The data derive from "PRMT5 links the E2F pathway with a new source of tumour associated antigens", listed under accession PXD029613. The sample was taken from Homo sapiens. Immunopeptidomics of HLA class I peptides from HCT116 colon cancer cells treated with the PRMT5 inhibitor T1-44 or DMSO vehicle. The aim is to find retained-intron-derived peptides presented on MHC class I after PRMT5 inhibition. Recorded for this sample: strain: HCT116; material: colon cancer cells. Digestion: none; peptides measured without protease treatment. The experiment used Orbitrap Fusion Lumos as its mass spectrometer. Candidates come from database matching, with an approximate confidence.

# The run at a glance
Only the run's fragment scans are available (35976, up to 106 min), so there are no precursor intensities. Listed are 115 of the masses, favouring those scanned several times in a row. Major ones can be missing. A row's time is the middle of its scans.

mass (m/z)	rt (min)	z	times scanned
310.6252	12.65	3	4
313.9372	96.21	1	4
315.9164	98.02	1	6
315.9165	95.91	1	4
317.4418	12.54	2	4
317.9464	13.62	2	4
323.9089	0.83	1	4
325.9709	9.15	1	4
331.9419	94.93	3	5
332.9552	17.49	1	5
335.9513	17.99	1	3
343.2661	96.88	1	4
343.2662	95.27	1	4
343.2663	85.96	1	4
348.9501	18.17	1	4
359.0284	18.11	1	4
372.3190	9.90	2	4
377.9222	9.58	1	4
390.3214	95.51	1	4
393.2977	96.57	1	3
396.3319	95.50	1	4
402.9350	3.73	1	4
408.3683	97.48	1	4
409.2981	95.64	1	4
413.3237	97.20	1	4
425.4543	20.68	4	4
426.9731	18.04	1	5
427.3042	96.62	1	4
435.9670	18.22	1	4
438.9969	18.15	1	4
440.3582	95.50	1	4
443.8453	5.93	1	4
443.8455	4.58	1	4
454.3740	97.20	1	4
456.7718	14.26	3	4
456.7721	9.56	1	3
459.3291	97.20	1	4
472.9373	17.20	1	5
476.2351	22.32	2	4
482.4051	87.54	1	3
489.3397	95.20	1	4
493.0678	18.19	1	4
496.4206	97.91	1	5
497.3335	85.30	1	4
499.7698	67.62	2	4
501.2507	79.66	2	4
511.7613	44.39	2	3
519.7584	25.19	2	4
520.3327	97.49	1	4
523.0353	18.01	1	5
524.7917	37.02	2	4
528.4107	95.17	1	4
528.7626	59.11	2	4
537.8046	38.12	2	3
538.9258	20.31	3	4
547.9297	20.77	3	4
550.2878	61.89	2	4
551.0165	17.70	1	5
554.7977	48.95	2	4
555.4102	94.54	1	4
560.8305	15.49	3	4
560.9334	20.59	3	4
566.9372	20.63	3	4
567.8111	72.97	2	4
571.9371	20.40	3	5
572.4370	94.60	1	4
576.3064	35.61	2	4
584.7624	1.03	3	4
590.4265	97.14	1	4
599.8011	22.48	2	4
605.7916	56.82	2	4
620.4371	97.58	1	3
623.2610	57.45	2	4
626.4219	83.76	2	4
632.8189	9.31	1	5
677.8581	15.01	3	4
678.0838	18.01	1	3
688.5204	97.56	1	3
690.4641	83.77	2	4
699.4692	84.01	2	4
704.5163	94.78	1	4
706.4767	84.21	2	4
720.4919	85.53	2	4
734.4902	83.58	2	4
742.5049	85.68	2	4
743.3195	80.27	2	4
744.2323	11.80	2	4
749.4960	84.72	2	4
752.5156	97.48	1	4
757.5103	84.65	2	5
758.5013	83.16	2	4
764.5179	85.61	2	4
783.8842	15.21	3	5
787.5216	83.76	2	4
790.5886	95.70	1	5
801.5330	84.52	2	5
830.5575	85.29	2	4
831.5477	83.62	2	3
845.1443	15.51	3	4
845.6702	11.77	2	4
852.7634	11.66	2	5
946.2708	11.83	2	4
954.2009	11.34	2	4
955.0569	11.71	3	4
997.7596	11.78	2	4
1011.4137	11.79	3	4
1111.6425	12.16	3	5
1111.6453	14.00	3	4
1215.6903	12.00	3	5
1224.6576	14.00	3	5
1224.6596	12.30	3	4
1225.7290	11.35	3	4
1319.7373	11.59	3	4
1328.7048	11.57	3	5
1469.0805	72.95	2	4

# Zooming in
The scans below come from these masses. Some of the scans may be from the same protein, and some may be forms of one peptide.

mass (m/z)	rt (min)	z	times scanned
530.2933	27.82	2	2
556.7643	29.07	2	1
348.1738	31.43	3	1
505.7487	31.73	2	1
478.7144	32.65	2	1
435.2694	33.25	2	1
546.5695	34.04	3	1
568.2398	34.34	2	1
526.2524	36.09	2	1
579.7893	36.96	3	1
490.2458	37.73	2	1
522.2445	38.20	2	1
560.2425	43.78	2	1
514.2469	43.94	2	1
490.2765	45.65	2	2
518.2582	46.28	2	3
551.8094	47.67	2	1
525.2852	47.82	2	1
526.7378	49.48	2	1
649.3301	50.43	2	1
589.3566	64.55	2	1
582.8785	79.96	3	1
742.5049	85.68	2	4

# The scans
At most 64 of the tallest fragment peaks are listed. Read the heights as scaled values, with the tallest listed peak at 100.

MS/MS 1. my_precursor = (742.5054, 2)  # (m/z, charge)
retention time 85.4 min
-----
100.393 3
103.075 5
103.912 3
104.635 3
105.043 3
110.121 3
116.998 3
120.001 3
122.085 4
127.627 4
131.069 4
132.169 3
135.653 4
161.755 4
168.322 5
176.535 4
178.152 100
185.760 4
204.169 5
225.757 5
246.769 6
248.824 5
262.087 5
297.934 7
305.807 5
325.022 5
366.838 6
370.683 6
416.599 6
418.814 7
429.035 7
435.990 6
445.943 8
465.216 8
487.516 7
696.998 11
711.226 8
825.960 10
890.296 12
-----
Peptide candidates: not identified

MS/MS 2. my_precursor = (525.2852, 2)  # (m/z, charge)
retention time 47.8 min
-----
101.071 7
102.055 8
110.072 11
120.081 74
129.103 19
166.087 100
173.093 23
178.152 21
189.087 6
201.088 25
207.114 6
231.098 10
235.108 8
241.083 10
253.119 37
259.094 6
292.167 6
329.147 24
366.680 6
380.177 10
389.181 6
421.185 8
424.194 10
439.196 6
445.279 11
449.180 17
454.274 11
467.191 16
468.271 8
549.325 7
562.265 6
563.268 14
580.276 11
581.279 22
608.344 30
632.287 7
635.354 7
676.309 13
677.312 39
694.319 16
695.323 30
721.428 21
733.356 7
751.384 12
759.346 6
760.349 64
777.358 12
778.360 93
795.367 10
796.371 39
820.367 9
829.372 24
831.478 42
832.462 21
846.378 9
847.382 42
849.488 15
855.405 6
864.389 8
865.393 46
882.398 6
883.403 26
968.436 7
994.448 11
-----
Peptide candidates:
1) AEQLYKLNA [80%]
2) AEQNKILYA [5%]
The evidence is split between these peptides.
Protein: Mitogen-activated protein kinase kinase kinase 6 (MAP3K6, O95382), if the peptide is right
Annotation (best match): y4 at 445.28, y5 at 608.34, y6 at 721.43, y7 at 849.49, b2 at 201.09, b3 at 329.15, y7-NH3 at 832.46, a2 at 173.09, Imm-Q at 101.07, Imm-E at 102.06
Probably co-isolated: EEAHLNTSF [z=2] - y1 at 166.09, y2 at 253.12, b2 at 259.09, b4 at 467.19, b5 at 580.28, b6 at 694.32, b7 at 795.37, b8 at 882.40

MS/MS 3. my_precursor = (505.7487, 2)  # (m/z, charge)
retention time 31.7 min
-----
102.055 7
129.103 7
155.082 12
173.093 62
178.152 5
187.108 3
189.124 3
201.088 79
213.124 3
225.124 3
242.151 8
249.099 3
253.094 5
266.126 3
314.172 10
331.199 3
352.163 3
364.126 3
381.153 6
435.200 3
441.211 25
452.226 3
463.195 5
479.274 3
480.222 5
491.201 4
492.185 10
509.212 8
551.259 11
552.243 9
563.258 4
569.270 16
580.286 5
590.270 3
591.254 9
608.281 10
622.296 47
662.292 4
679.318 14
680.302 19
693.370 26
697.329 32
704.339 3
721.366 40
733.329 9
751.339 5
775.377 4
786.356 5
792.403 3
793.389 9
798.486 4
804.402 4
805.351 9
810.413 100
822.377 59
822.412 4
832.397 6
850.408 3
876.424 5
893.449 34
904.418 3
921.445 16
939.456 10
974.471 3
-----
Peptide candidates:
1) AELQQHDVA [99%]
Protein: Fatty acid synthase (FASN, P49327)
Annotation: y2 at 189.12, y4 at 441.21, y5 at 569.27, y6 at 697.33, y7 at 810.41, y8 at 939.46, b2 at 201.09, b3 at 314.17, b7 at 822.38, b8 at 921.45, y5-H2O at 551.26, y5-NH3 at 552.24, y6-H2O at 679.32, y6-NH3 at 680.30, y7-H2O at 792.40, y7-NH3 at 793.39, b7-NH3 at 805.35, b8-NH3 at 904.42, b8-H2O²⁺ at 452.23, a2 at 173.09, a8 at 893.45, int. LQ at 242.15, int. HD at 253.09, int. QH at 266.13, int. HDV at 352.16, int. QHD at 381.15, int. QHDV at 480.22, int. QQHD at 509.21, Imm-E at 102.06

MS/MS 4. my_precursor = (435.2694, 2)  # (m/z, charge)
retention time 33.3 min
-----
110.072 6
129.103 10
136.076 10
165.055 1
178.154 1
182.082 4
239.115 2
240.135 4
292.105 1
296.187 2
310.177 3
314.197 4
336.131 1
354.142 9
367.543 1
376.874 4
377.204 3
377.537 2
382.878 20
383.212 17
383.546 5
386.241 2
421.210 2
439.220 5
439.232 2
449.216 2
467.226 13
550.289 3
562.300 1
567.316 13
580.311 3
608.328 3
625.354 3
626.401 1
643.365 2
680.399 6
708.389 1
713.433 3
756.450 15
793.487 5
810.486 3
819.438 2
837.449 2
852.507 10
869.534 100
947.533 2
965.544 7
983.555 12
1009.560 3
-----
Peptide candidates:
1) RSGPARLL [90%]
Protein: Delta(14)-sterol reductase TM7SF2 (TM7SF2, O76062)
Annotation: y6 at 626.40, y7 at 713.43, b6 at 625.35, b6-NH3 at 608.33, precursor at 869.53

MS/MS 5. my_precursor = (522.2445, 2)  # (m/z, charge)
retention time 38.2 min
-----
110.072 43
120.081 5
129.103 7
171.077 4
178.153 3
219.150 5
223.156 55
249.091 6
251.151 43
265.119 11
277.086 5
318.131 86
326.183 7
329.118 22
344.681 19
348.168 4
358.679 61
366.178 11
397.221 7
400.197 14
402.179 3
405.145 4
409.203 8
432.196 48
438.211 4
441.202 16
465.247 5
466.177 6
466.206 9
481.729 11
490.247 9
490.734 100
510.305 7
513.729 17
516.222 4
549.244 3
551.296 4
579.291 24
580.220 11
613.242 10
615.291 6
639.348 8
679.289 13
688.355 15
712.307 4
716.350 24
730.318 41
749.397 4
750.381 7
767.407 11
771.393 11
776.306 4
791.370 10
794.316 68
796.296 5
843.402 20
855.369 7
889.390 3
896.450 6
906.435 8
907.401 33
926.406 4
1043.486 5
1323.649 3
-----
Peptide candidates:
1) M[Oxidation]EQELAHAV [90%]
Protein: Diacylglycerol kinase delta (DGKD, Q16760)
Annotation: y3 at 326.18, y4 at 397.22, y5 at 510.31, y6 at 639.35, y7 at 767.41, y8 at 896.45, b2 at 277.09, b3 at 405.15, b7 at 855.37, b8 at 926.41, y7-H2O at 749.40, y7-NH3 at 750.38, b7-CH4SO at 791.37, a2 at 249.09, precursor-CH4SO²⁺ at 490.25, precursor-NH3²⁺ at 513.73, precursor at 1043.49, Imm-H at 110.07
Probably co-isolated: HIDVGGHM[Oxidation]Y [z=2] - b2 at 251.15, y2 at 329.12, b3 at 366.18, b4 at 465.25, y3 at 466.18, b6 at 579.29, y5 at 580.22, y6 at 679.29, b7 at 716.35, y7 at 794.32, y8 at 907.40

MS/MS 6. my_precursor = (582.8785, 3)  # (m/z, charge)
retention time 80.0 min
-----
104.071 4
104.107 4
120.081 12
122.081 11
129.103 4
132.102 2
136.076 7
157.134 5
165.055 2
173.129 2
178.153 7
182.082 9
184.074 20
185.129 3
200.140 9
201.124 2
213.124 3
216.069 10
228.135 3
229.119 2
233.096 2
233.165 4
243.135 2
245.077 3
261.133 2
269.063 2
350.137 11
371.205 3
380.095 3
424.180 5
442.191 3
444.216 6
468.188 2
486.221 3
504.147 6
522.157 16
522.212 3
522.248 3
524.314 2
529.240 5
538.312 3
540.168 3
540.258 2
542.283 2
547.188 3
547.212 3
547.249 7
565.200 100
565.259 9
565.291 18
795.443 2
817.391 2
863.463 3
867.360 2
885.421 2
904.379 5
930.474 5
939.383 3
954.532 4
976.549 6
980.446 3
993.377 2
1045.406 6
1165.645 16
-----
Peptide candidates: unassigned

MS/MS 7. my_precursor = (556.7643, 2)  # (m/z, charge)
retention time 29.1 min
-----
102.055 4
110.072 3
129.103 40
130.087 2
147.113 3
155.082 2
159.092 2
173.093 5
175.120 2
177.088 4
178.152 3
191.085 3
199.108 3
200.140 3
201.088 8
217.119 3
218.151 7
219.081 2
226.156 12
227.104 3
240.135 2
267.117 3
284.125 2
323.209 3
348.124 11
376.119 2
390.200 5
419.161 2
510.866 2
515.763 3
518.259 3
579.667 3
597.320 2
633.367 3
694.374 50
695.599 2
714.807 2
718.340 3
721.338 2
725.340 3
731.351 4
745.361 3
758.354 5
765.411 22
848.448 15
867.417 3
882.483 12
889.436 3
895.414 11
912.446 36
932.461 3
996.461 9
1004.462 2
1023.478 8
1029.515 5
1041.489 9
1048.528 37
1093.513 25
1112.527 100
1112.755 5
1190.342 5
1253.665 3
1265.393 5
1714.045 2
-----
Peptide candidates:
1) AEM[Oxidation]APYMKR [99%]
Protein: Integrator complex subunit 1 (INTS1, Q8N201)
Annotation: y1 at 175.12, y4 at 597.32, y5 at 694.37, y6 at 765.41, y7 at 912.45, y8 at 1041.49, b2 at 201.09, b3 at 348.12, b4 at 419.16, y7-CH4SO at 848.45, y7-NH3 at 895.41, y8-H2O at 1023.48, b3-CH4SO at 284.13, a2 at 173.09, precursor at 1112.53, Imm-E at 102.06

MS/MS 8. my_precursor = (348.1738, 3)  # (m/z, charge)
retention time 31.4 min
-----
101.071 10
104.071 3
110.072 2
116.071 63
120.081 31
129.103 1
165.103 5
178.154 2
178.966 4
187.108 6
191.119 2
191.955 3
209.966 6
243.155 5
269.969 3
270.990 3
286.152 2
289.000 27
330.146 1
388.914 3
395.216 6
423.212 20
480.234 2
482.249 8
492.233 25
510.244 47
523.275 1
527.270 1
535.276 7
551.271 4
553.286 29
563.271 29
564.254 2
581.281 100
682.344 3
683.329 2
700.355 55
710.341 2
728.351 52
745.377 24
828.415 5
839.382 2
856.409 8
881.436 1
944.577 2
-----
Peptide candidates:
1) REHSAFQAP [99%]
Protein: Translocating chain-associated membrane protein 1 (TRAM1, Q15629)
Annotation: y1 at 116.07, y2 at 187.11, b2 at 286.15, b3 at 423.21, b4 at 510.24, b5 at 581.28, b6 at 728.35, b7 at 856.41, b4-H2O at 492.23, b5-H2O at 563.27, b5-NH3 at 564.25, b6-H2O at 710.34, b7-NH3 at 839.38, a3 at 395.22, a4 at 482.25, a5 at 553.29, a6 at 700.36, a7 at 828.42, Imm-Q at 101.07, Imm-H at 110.07, Imm-F at 120.08

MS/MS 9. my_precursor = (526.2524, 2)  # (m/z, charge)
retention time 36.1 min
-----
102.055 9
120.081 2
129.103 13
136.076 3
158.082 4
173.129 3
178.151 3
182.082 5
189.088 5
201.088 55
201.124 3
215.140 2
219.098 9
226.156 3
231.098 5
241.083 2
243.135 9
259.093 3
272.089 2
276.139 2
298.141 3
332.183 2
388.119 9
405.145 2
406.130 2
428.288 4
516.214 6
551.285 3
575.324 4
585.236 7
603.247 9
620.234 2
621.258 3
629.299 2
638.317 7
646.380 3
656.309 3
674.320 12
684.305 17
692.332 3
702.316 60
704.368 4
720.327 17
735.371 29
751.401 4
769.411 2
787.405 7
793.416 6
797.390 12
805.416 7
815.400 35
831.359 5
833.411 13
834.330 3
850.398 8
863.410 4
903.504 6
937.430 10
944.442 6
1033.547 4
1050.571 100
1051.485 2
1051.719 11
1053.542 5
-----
Peptide candidates:
1) EEM[Oxidation]KSVIEA [99%]
Protein: Ribosome-recycling factor, mitochondrial (MRRF, Q96E11)
Annotation: y2 at 219.10, y3 at 332.18, y6 at 646.38, y7 at 793.42, b2 at 259.09, b3 at 406.13, b5 at 621.26, b6 at 720.33, b7 at 833.41, y2-H2O at 201.09, b2-H2O at 241.08, b3-H2O at 388.12, b4-H2O at 516.21, b5-H2O at 603.25, b6-H2O at 702.32, b7-CH4SO at 769.41, b7-H2O at 815.40, b8-H2O at 944.44, a1 at 102.06, a2 at 231.10, a6 at 692.33, a7 at 805.42, int. IE-CO at 215.14, int. IE at 243.14, int. M[Oxidation]K at 276.14, int. KSVI at 428.29

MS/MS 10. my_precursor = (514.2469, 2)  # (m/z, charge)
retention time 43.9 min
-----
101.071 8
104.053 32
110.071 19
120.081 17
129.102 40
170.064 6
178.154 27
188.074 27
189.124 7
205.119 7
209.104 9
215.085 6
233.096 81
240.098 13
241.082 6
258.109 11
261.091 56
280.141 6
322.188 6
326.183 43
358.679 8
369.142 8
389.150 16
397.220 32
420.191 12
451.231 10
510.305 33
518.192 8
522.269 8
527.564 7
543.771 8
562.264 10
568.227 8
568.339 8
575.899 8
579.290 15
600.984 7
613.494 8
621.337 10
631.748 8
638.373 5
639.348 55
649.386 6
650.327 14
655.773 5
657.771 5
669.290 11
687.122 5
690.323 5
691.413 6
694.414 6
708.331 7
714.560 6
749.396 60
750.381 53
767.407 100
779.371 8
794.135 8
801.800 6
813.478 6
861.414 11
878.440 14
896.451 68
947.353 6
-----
Relative to scan 5, this peptide measures about 16.00 Da lighter. Recurring here: that scan's y3, y4, y5, y6, y7 and y8. Moved by the same mass: that scan's b2 to 261.09, b3 to 389.15.
Peptide candidates:
1) MEQELAHAV [99%]
Protein: Diacylglycerol kinase delta (DGKD, Q16760)
Annotation: y2 at 189.12, y3 at 326.18, y4 at 397.22, y5 at 510.31, y6 at 639.35, y7 at 767.41, y8 at 896.45, b2 at 261.09, b3 at 389.15, b4 at 518.19, b7²⁺ at 420.19, y6-H2O at 621.34, y7-H2O at 749.40, y7-NH3 at 750.38, y8-H2O at 878.44, a2 at 233.10, int. AH at 209.10, int. EQ-H2O at 240.10, int. EQ at 258.11, int. AHA at 280.14, int. LAH at 322.19, int. ELAH at 451.23, Imm-Q at 101.07, Imm-M at 104.05, Imm-H at 110.07

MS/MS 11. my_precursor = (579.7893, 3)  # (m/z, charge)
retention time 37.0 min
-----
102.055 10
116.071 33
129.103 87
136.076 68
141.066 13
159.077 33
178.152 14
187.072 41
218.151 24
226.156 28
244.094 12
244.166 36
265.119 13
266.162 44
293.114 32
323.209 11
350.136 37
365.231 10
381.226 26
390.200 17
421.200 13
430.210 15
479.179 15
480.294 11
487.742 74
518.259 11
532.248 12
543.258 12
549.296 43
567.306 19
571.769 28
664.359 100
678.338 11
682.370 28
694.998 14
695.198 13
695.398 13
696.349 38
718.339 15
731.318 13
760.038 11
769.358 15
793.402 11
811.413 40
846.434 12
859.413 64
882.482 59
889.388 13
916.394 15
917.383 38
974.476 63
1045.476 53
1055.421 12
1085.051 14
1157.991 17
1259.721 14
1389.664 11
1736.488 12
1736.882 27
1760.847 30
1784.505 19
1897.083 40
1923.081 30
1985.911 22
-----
Peptide candidates: none found

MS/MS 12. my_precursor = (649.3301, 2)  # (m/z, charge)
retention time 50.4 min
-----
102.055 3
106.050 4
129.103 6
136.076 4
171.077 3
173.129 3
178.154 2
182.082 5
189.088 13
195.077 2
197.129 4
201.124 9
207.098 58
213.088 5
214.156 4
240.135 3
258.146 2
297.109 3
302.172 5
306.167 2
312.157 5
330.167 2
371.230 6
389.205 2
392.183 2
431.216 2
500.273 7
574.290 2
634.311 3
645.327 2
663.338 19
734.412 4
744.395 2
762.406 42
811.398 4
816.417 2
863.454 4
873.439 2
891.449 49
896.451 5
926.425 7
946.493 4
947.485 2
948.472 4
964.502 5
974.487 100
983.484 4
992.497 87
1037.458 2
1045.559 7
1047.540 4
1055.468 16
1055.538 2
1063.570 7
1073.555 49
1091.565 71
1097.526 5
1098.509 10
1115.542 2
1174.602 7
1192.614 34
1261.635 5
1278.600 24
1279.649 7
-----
Peptide candidates:
1) KEIEYVETVTS [99%]
Protein: BAR/IMD domain-containing adapter protein 2-like 1 (BAIAP2L1, Q9UHR4)
Annotation: y1 at 106.05, y2 at 207.10, y3 at 306.17, b2 at 258.15, b3 at 371.23, b4 at 500.27, b5 at 663.34, b6 at 762.41, b7 at 891.45, b8 at 992.50, b9 at 1091.57, b10 at 1192.61, y2-H2O at 189.09, y4-H2O at 389.21, b2-H2O at 240.14, b5-H2O at 645.33, b6-H2O at 744.40, b7-H2O at 873.44, b8-H2O at 974.49, b9-H2O at 1073.56, b10-H2O at 1174.60, a6 at 734.41, a7 at 863.45, a8 at 964.50, a9 at 1063.57, int. TV-CO at 173.13, int. TV at 201.12, int. TVT at 302.17, int. VET-H2O at 312.16, int. VET at 330.17, int. EYV at 392.18, int. ETVT at 431.22, Imm-E at 102.06, Imm-Y at 136.08
Probably co-isolated: QLEDGRTLSDY [z=2] - y1 at 182.08, y2 at 297.11, y7 at 811.40, y8 at 926.43, y9 at 1055.47, b10 at 1115.54

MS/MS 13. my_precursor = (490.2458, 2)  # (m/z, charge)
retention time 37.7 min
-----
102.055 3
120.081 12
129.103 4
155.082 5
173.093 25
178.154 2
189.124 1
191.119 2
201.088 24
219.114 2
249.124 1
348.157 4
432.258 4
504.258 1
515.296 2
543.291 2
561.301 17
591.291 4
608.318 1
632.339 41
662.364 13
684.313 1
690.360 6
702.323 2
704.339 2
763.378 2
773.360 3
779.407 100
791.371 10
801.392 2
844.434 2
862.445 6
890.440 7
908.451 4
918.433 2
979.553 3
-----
Peptide candidates:
1) AEFAERSVA [99%]
Protein: Tropomyosin beta chain (TPM2, P07951) (or a close relative)
Annotation: y2 at 189.12, y4 at 432.26, y5 at 561.30, y6 at 632.34, y7 at 779.41, y8 at 908.45, b2 at 201.09, b3 at 348.16, b6 at 704.34, b7 at 791.37, b8 at 890.44, y5-H2O at 543.29, b7-H2O at 773.36, a2 at 173.09, a7 at 763.38, a8 at 862.45, int. FA-CO at 191.12, int. FA at 219.11, int. FAER at 504.26, Imm-E at 102.06, Imm-F at 120.08

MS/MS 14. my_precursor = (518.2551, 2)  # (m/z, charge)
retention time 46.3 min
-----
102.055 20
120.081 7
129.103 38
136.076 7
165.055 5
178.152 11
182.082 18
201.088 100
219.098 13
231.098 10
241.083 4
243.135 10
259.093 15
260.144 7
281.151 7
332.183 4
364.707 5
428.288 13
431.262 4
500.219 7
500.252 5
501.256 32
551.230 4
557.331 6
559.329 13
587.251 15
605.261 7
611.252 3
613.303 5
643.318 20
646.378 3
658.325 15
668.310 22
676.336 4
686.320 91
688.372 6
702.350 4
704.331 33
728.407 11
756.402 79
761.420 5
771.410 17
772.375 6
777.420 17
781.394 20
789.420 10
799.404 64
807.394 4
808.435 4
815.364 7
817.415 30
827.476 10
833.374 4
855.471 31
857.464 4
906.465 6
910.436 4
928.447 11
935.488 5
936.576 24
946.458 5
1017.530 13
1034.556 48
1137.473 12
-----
Against scan 9, this peptide measures about 15.99 Da lighter. Shared peaks include scan 9's b2, y2, y3 and y6. Shifted by that mass: that scan's b5 to 605.26, b6 to 704.33, b7 to 817.42, y7 to 777.42.
Peptide candidates:
1) EEMKSVIEA [99%]
Protein: Ribosome-recycling factor, mitochondrial (MRRF, Q96E11)
Annotation: y2 at 219.10, y3 at 332.18, y6 at 646.38, y7 at 777.42, y8 at 906.47, b2 at 259.09, b5 at 605.26, b6 at 704.33, b7 at 817.42, b8 at 946.46, y2-H2O at 201.09, b2-H2O at 241.08, b4-H2O at 500.22, b5-H2O at 587.25, b6-H2O at 686.32, b7-H2O at 799.40, b8-H2O at 928.45, a1 at 102.06, a2 at 231.10, a6 at 676.34, a7 at 789.42, int. IE at 243.14, int. MK at 260.14, int. KSVI at 428.29

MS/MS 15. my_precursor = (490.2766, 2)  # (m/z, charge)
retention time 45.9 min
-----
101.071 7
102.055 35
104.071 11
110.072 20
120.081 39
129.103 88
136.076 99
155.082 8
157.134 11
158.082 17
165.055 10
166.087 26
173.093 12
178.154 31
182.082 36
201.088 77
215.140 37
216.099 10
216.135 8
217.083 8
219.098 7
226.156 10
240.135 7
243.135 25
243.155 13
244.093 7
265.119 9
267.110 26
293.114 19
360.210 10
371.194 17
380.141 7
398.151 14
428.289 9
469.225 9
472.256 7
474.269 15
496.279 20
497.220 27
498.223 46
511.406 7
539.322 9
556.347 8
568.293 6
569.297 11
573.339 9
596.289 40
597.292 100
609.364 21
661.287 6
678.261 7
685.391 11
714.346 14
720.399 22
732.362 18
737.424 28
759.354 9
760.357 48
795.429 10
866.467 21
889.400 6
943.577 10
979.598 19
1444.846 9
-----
Peptide candidates:
1) IEQISKVY [99%]
Protein: DNA-directed RNA polymerase II subunit RPB1 (POLR2A, P24928)
Annotation: y1 at 182.08, y4 at 496.28, y5 at 609.36, y6 at 737.42, y7 at 866.47, b2 at 243.14, b3 at 371.19, y6-NH3 at 720.40, y6-H2O²⁺ at 360.21, a2 at 215.14, int. ISKV at 428.29, Imm-Q at 101.07, Imm-E at 102.06, Imm-Y at 136.08

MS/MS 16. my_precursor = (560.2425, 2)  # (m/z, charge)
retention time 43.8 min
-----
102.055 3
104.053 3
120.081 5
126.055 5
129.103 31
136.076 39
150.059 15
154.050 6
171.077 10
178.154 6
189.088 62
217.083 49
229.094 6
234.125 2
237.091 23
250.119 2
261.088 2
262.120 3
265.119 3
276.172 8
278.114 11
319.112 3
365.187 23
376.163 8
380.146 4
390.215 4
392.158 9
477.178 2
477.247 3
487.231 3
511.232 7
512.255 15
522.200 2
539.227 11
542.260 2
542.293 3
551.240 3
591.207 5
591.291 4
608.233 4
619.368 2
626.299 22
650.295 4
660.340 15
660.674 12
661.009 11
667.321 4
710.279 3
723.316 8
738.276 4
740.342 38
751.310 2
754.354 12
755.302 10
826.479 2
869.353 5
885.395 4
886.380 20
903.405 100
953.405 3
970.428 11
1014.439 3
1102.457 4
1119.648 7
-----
Peptide candidates:
1) SEYNNFKSM [99%]
Protein: DNA-directed RNA polymerase II subunit RPB1 (POLR2A, P24928)
Annotation: y1 at 150.06, y2 at 237.09, y3 at 365.19, y4 at 512.26, y5 at 626.30, y6 at 740.34, y7 at 903.41, b2 at 217.08, b3 at 380.15, b5 at 608.23, b6 at 755.30, b8 at 970.43, y6-NH3 at 723.32, y7-H2O at 885.40, y7-NH3 at 886.38, y8-H2O at 1014.44, b5-NH3 at 591.21, b6-NH3 at 738.28, b8-NH3 at 953.41, a2 at 189.09, precursor-H2O²⁺ at 551.24, int. NN at 229.09, int. NF-CO at 234.13, int. YN-CO at 250.12, int. NF at 262.12, int. FK at 276.17, int. YN at 278.11, int. NNF at 376.16, int. NFK at 390.22, int. YNN at 392.16, int. NFKS at 477.25, int. YNNF at 539.23, Imm-E at 102.06, Imm-M at 104.05, Imm-F at 120.08, Imm-Y at 136.08

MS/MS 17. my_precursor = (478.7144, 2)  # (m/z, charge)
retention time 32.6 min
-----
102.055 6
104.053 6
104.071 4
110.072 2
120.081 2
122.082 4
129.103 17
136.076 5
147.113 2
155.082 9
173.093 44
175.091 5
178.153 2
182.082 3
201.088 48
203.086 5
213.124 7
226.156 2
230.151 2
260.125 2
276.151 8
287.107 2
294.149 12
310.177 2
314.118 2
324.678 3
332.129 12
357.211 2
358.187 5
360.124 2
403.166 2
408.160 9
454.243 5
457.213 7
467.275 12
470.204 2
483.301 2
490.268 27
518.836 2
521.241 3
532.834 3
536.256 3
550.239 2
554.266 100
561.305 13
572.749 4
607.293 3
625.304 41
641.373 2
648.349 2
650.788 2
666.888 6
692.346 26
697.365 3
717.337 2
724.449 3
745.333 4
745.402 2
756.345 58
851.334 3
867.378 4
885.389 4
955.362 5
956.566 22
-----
Against scan 7, this peptide measures about 156.10 Da lighter. Shared peaks include that scan's b2. Moved by the same mass: that scan's y7 to 756.35 (y6 here), y8 to 885.39 (y7 here).
Peptide candidates:
1) AEMAPYM[Oxidation]K [99%]
Protein: Integrator complex subunit 1 (INTS1, Q8N201)
Annotation: y1 at 147.11, y2 at 294.15, y3 at 457.21, y4 at 554.27, y5 at 625.30, y6 at 756.35, y7 at 885.39, b2 at 201.09, b3 at 332.13, b4 at 403.17, y1-H2O at 129.10, y2-CH4SO at 230.15, y4-CH4SO at 490.27, y4-H2O at 536.26, y5-CH4SO at 561.31, y6-CH4SO at 692.35, y7-H2O at 867.38, b3-H2O at 314.12, a2 at 173.09, precursor-NH3²⁺ at 470.20, int. MA-CO at 175.09, int. MA at 203.09, int. PYM[Oxidation] at 408.16, Imm-E at 102.06, Imm-M at 104.05, Imm-Y at 136.08

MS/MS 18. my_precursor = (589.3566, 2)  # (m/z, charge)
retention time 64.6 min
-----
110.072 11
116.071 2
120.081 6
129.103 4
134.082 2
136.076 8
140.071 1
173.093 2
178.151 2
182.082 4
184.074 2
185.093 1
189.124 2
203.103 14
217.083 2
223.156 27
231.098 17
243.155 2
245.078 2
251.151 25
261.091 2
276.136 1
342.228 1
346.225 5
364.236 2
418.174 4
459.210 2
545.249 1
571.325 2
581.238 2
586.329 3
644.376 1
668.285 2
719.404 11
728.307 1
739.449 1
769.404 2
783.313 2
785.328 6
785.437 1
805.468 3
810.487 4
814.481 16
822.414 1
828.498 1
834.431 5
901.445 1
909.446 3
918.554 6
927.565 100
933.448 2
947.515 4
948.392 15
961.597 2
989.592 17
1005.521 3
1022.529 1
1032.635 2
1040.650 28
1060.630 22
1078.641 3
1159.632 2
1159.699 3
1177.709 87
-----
Peptide candidates:
1) HILGIRDLAAV [99%]
Protein: Fatty acid synthase (FASN, P49327)
Annotation: y2 at 189.12, y6 at 644.38, y8 at 814.48, y9 at 927.57, y10 at 1040.65, b2 at 251.15, b3 at 364.24, b7 at 805.47, b8 at 918.55, b9 at 989.59, b10 at 1060.63, y7-H2O at 739.45, b3-H2O at 346.23, a2 at 223.16, a9 at 961.60, a10 at 1032.64, precursor at 1177.71, Imm-H at 110.07

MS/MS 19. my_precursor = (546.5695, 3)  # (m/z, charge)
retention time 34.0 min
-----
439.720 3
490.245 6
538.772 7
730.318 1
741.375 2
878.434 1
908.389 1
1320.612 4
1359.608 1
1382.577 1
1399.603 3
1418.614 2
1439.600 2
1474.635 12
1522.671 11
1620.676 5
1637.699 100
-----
Peptide candidates:
1) DSDRYRDGYRDGY [90%]
Protein: Eukaryotic translation initiation factor 4B (EIF4B, P23588)
Annotation: y6 at 730.32, y10 at 1320.61, y12 at 1522.67, b7 at 908.39, b11 at 1399.60, y11-NH3 at 1418.61, b11-NH3 at 1382.58, b12-NH3 at 1439.60, precursor at 1637.70

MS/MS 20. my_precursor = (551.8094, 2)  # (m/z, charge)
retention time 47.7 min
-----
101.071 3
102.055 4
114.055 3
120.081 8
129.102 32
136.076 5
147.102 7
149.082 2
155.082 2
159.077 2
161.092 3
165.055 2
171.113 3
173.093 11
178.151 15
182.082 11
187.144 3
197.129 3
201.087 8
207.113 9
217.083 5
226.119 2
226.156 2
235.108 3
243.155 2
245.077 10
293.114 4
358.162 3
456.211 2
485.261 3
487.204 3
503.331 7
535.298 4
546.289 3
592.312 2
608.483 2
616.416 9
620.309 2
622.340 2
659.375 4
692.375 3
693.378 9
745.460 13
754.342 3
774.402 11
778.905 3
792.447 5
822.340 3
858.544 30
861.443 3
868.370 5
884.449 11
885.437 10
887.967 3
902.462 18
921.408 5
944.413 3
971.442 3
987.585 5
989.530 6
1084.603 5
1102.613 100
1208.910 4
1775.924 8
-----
Peptide candidates:
1) DELELKRSL [98%]
Protein: Spermatogenesis-associated protein 6 (SPATA6, Q9NWH7)
Annotation: y4 at 503.33, y5 at 616.42, y6 at 745.46, y7 at 858.54, y8 at 987.59, b2 at 245.08, b3 at 358.16, b4 at 487.20, a2 at 217.08, precursor at 1102.61, Imm-E at 102.06

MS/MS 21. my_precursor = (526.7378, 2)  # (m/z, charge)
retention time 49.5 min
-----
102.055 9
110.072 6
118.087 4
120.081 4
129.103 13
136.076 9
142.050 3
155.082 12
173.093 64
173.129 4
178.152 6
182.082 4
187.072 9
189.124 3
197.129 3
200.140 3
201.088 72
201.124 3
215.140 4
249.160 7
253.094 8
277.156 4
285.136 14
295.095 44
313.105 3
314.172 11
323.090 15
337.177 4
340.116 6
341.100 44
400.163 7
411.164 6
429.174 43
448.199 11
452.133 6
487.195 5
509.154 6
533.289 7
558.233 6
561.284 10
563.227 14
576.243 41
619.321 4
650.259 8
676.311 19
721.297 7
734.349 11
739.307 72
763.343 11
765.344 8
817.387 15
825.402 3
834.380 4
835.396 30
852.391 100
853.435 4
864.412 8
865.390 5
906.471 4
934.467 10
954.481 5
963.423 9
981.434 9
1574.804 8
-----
Peptide candidates:
1) AELYFHDSA [99%]
Protein: A-kinase anchor protein 11 (AKAP11, Q9UKA4)
Annotation: y4 at 429.17, y5 at 576.24, y6 at 739.31, y7 at 852.39, y8 at 981.43, b2 at 201.09, b3 at 314.17, b8 at 963.42, y4-H2O at 411.16, y5-H2O at 558.23, y6-H2O at 721.30, y7-H2O at 834.38, a2 at 173.09, int. LY-CO at 249.16, int. HD at 253.09, int. LY at 277.16, int. FH at 285.14, int. FHD at 400.16, int. YFH at 448.20, int. FHDS at 487.20, int. LYFH at 561.28, int. YFHD at 563.23, Imm-E at 102.06, Imm-H at 110.07, Imm-F at 120.08, Imm-Y at 136.08

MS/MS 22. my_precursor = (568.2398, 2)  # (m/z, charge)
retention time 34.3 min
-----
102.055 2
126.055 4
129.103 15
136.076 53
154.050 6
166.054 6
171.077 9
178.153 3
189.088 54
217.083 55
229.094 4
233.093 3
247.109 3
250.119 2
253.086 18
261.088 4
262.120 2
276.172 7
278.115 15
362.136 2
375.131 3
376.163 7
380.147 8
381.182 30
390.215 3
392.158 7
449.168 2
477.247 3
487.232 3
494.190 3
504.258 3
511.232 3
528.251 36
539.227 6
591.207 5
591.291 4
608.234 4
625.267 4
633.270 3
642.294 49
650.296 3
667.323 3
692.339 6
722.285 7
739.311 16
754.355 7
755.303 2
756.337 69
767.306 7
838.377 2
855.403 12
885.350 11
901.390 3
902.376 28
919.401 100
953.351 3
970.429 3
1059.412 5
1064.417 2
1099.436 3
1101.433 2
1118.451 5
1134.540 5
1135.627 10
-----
Relative to scan 16, the neutral mass is about 15.99 Da heavier. Shared peaks include scan 16's b2, b3, b5, b6 and b8. Shifted by that mass: scan 16's y1 to 166.05, y2 to 253.09, y3 to 381.18, y4 to 528.25, y5 to 642.29.
Peptide candidates:
1) SEYNNFKSM[Oxidation] [99%]
Protein: DNA-directed RNA polymerase II subunit RPB1 (POLR2A, P24928)
Annotation: y1 at 166.05, y2 at 253.09, y3 at 381.18, y4 at 528.25, y5 at 642.29, y6 at 756.34, y7 at 919.40, b2 at 217.08, b3 at 380.15, b4 at 494.19, b5 at 608.23, b6 at 755.30, b8 at 970.43, y5-NH3 at 625.27, y6-CH4SO at 692.34, y6-NH3 at 739.31, y7-CH4SO at 855.40, y7-H2O at 901.39, y7-NH3 at 902.38, b3-H2O at 362.14, b5-NH3 at 591.21, a2 at 189.09, int. NN at 229.09, int. YN-CO at 250.12, int. NF at 262.12, int. FK at 276.17, int. YN at 278.12, int. NNF at 376.16, int. NFK at 390.22, int. YNN at 392.16, int. NFKS at 477.25, int. NNFK at 504.26, int. YNNF at 539.23, Imm-E at 102.06, Imm-Y at 136.08

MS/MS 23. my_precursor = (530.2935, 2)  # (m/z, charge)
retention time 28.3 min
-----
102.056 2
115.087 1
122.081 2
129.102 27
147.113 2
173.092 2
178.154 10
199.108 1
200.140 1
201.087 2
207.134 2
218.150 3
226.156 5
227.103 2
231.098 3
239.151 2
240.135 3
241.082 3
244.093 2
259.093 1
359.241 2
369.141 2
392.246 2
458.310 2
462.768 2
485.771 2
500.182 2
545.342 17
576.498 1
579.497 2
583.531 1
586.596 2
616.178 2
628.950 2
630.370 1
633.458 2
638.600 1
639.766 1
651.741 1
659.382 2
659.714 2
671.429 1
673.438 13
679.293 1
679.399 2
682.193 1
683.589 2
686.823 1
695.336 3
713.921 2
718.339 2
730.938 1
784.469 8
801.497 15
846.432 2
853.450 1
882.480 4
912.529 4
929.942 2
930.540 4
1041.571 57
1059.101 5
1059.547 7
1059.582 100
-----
Peptide candidates:
1) EEQKSVRLA [99%]
Protein: MICOS complex subunit MIC25 (CHCHD6, Q9BRQ6)
Annotation: y3 at 359.24, y4 at 458.31, y5 at 545.34, y6 at 673.44, y7 at 801.50, y8 at 930.54, b2 at 259.09, b8²⁺ at 485.77, y7-NH3 at 784.47, y7-H2O²⁺ at 392.25, y8-H2O at 912.53, b2-H2O at 241.08, b3-H2O at 369.14, a1 at 102.06, a2 at 231.10, precursor at 1059.58

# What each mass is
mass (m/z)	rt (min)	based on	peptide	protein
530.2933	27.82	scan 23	EEQKSVRLA	CHCHD6
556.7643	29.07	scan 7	AEM[Oxidation]APYMKR	INTS1
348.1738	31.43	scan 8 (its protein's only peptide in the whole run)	REHSAFQAP	TRAM1 (rests on one peptide)
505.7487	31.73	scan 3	AELQQHDVA	FASN
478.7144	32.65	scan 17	AEMAPYM[Oxidation]K	INTS1
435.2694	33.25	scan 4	RSGPARLL	TM7SF2
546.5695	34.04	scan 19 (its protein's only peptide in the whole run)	DSDRYRDGYRDGY	EIF4B (rests on one peptide)
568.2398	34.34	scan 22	SEYNNFKSM[Oxidation]	POLR2A
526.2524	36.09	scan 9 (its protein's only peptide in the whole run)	EEM[Oxidation]KSVIEA	MRRF (rests on one peptide)
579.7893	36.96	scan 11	unlabelled	-
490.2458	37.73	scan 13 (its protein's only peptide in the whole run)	AEFAERSVA	TPM2 (or a close relative) (rests on one peptide)
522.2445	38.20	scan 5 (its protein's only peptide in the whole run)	M[Oxidation]EQELAHAV	DGKD (rests on one peptide)
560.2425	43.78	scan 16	SEYNNFKSM	POLR2A
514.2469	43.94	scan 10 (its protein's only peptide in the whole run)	MEQELAHAV	DGKD (rests on one peptide)
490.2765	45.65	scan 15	IEQISKVY	POLR2A
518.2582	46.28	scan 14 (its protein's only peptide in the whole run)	EEMKSVIEA	MRRF (rests on one peptide)
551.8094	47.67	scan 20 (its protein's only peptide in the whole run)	DELELKRSL	SPATA6 (rests on one peptide)
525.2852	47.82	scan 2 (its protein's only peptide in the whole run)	AEQLYKLNA (uncertain)	MAP3K6, if the peptide is right (rests on one peptide)
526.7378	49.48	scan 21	AELYFHDSA	AKAP11
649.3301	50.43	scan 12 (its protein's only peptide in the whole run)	KEIEYVETVTS	BAIAP2L1 (rests on one peptide)
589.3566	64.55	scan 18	HILGIRDLAAV	FASN
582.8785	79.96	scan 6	unlabelled	-
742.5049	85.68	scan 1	unlabelled	-

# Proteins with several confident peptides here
- Scans 3 and 18: 2 peptides of Fatty acid synthase (FASN, P49327). These scans cover residues 1285-1293 and 2133-2143 of its 2511 residues.
- Scans 7 and 17: 2 peptides of Integrator complex subunit 1 (INTS1, Q8N201). These scans cover residues 2045-2053 of its 2190 residues.
- Scans 15, 16 and 22: 2 peptides of DNA-directed RNA polymerase II subunit RPB1 (POLR2A, P24928). These scans cover residues 761-769 and 1301-1308 of its 1970 residues.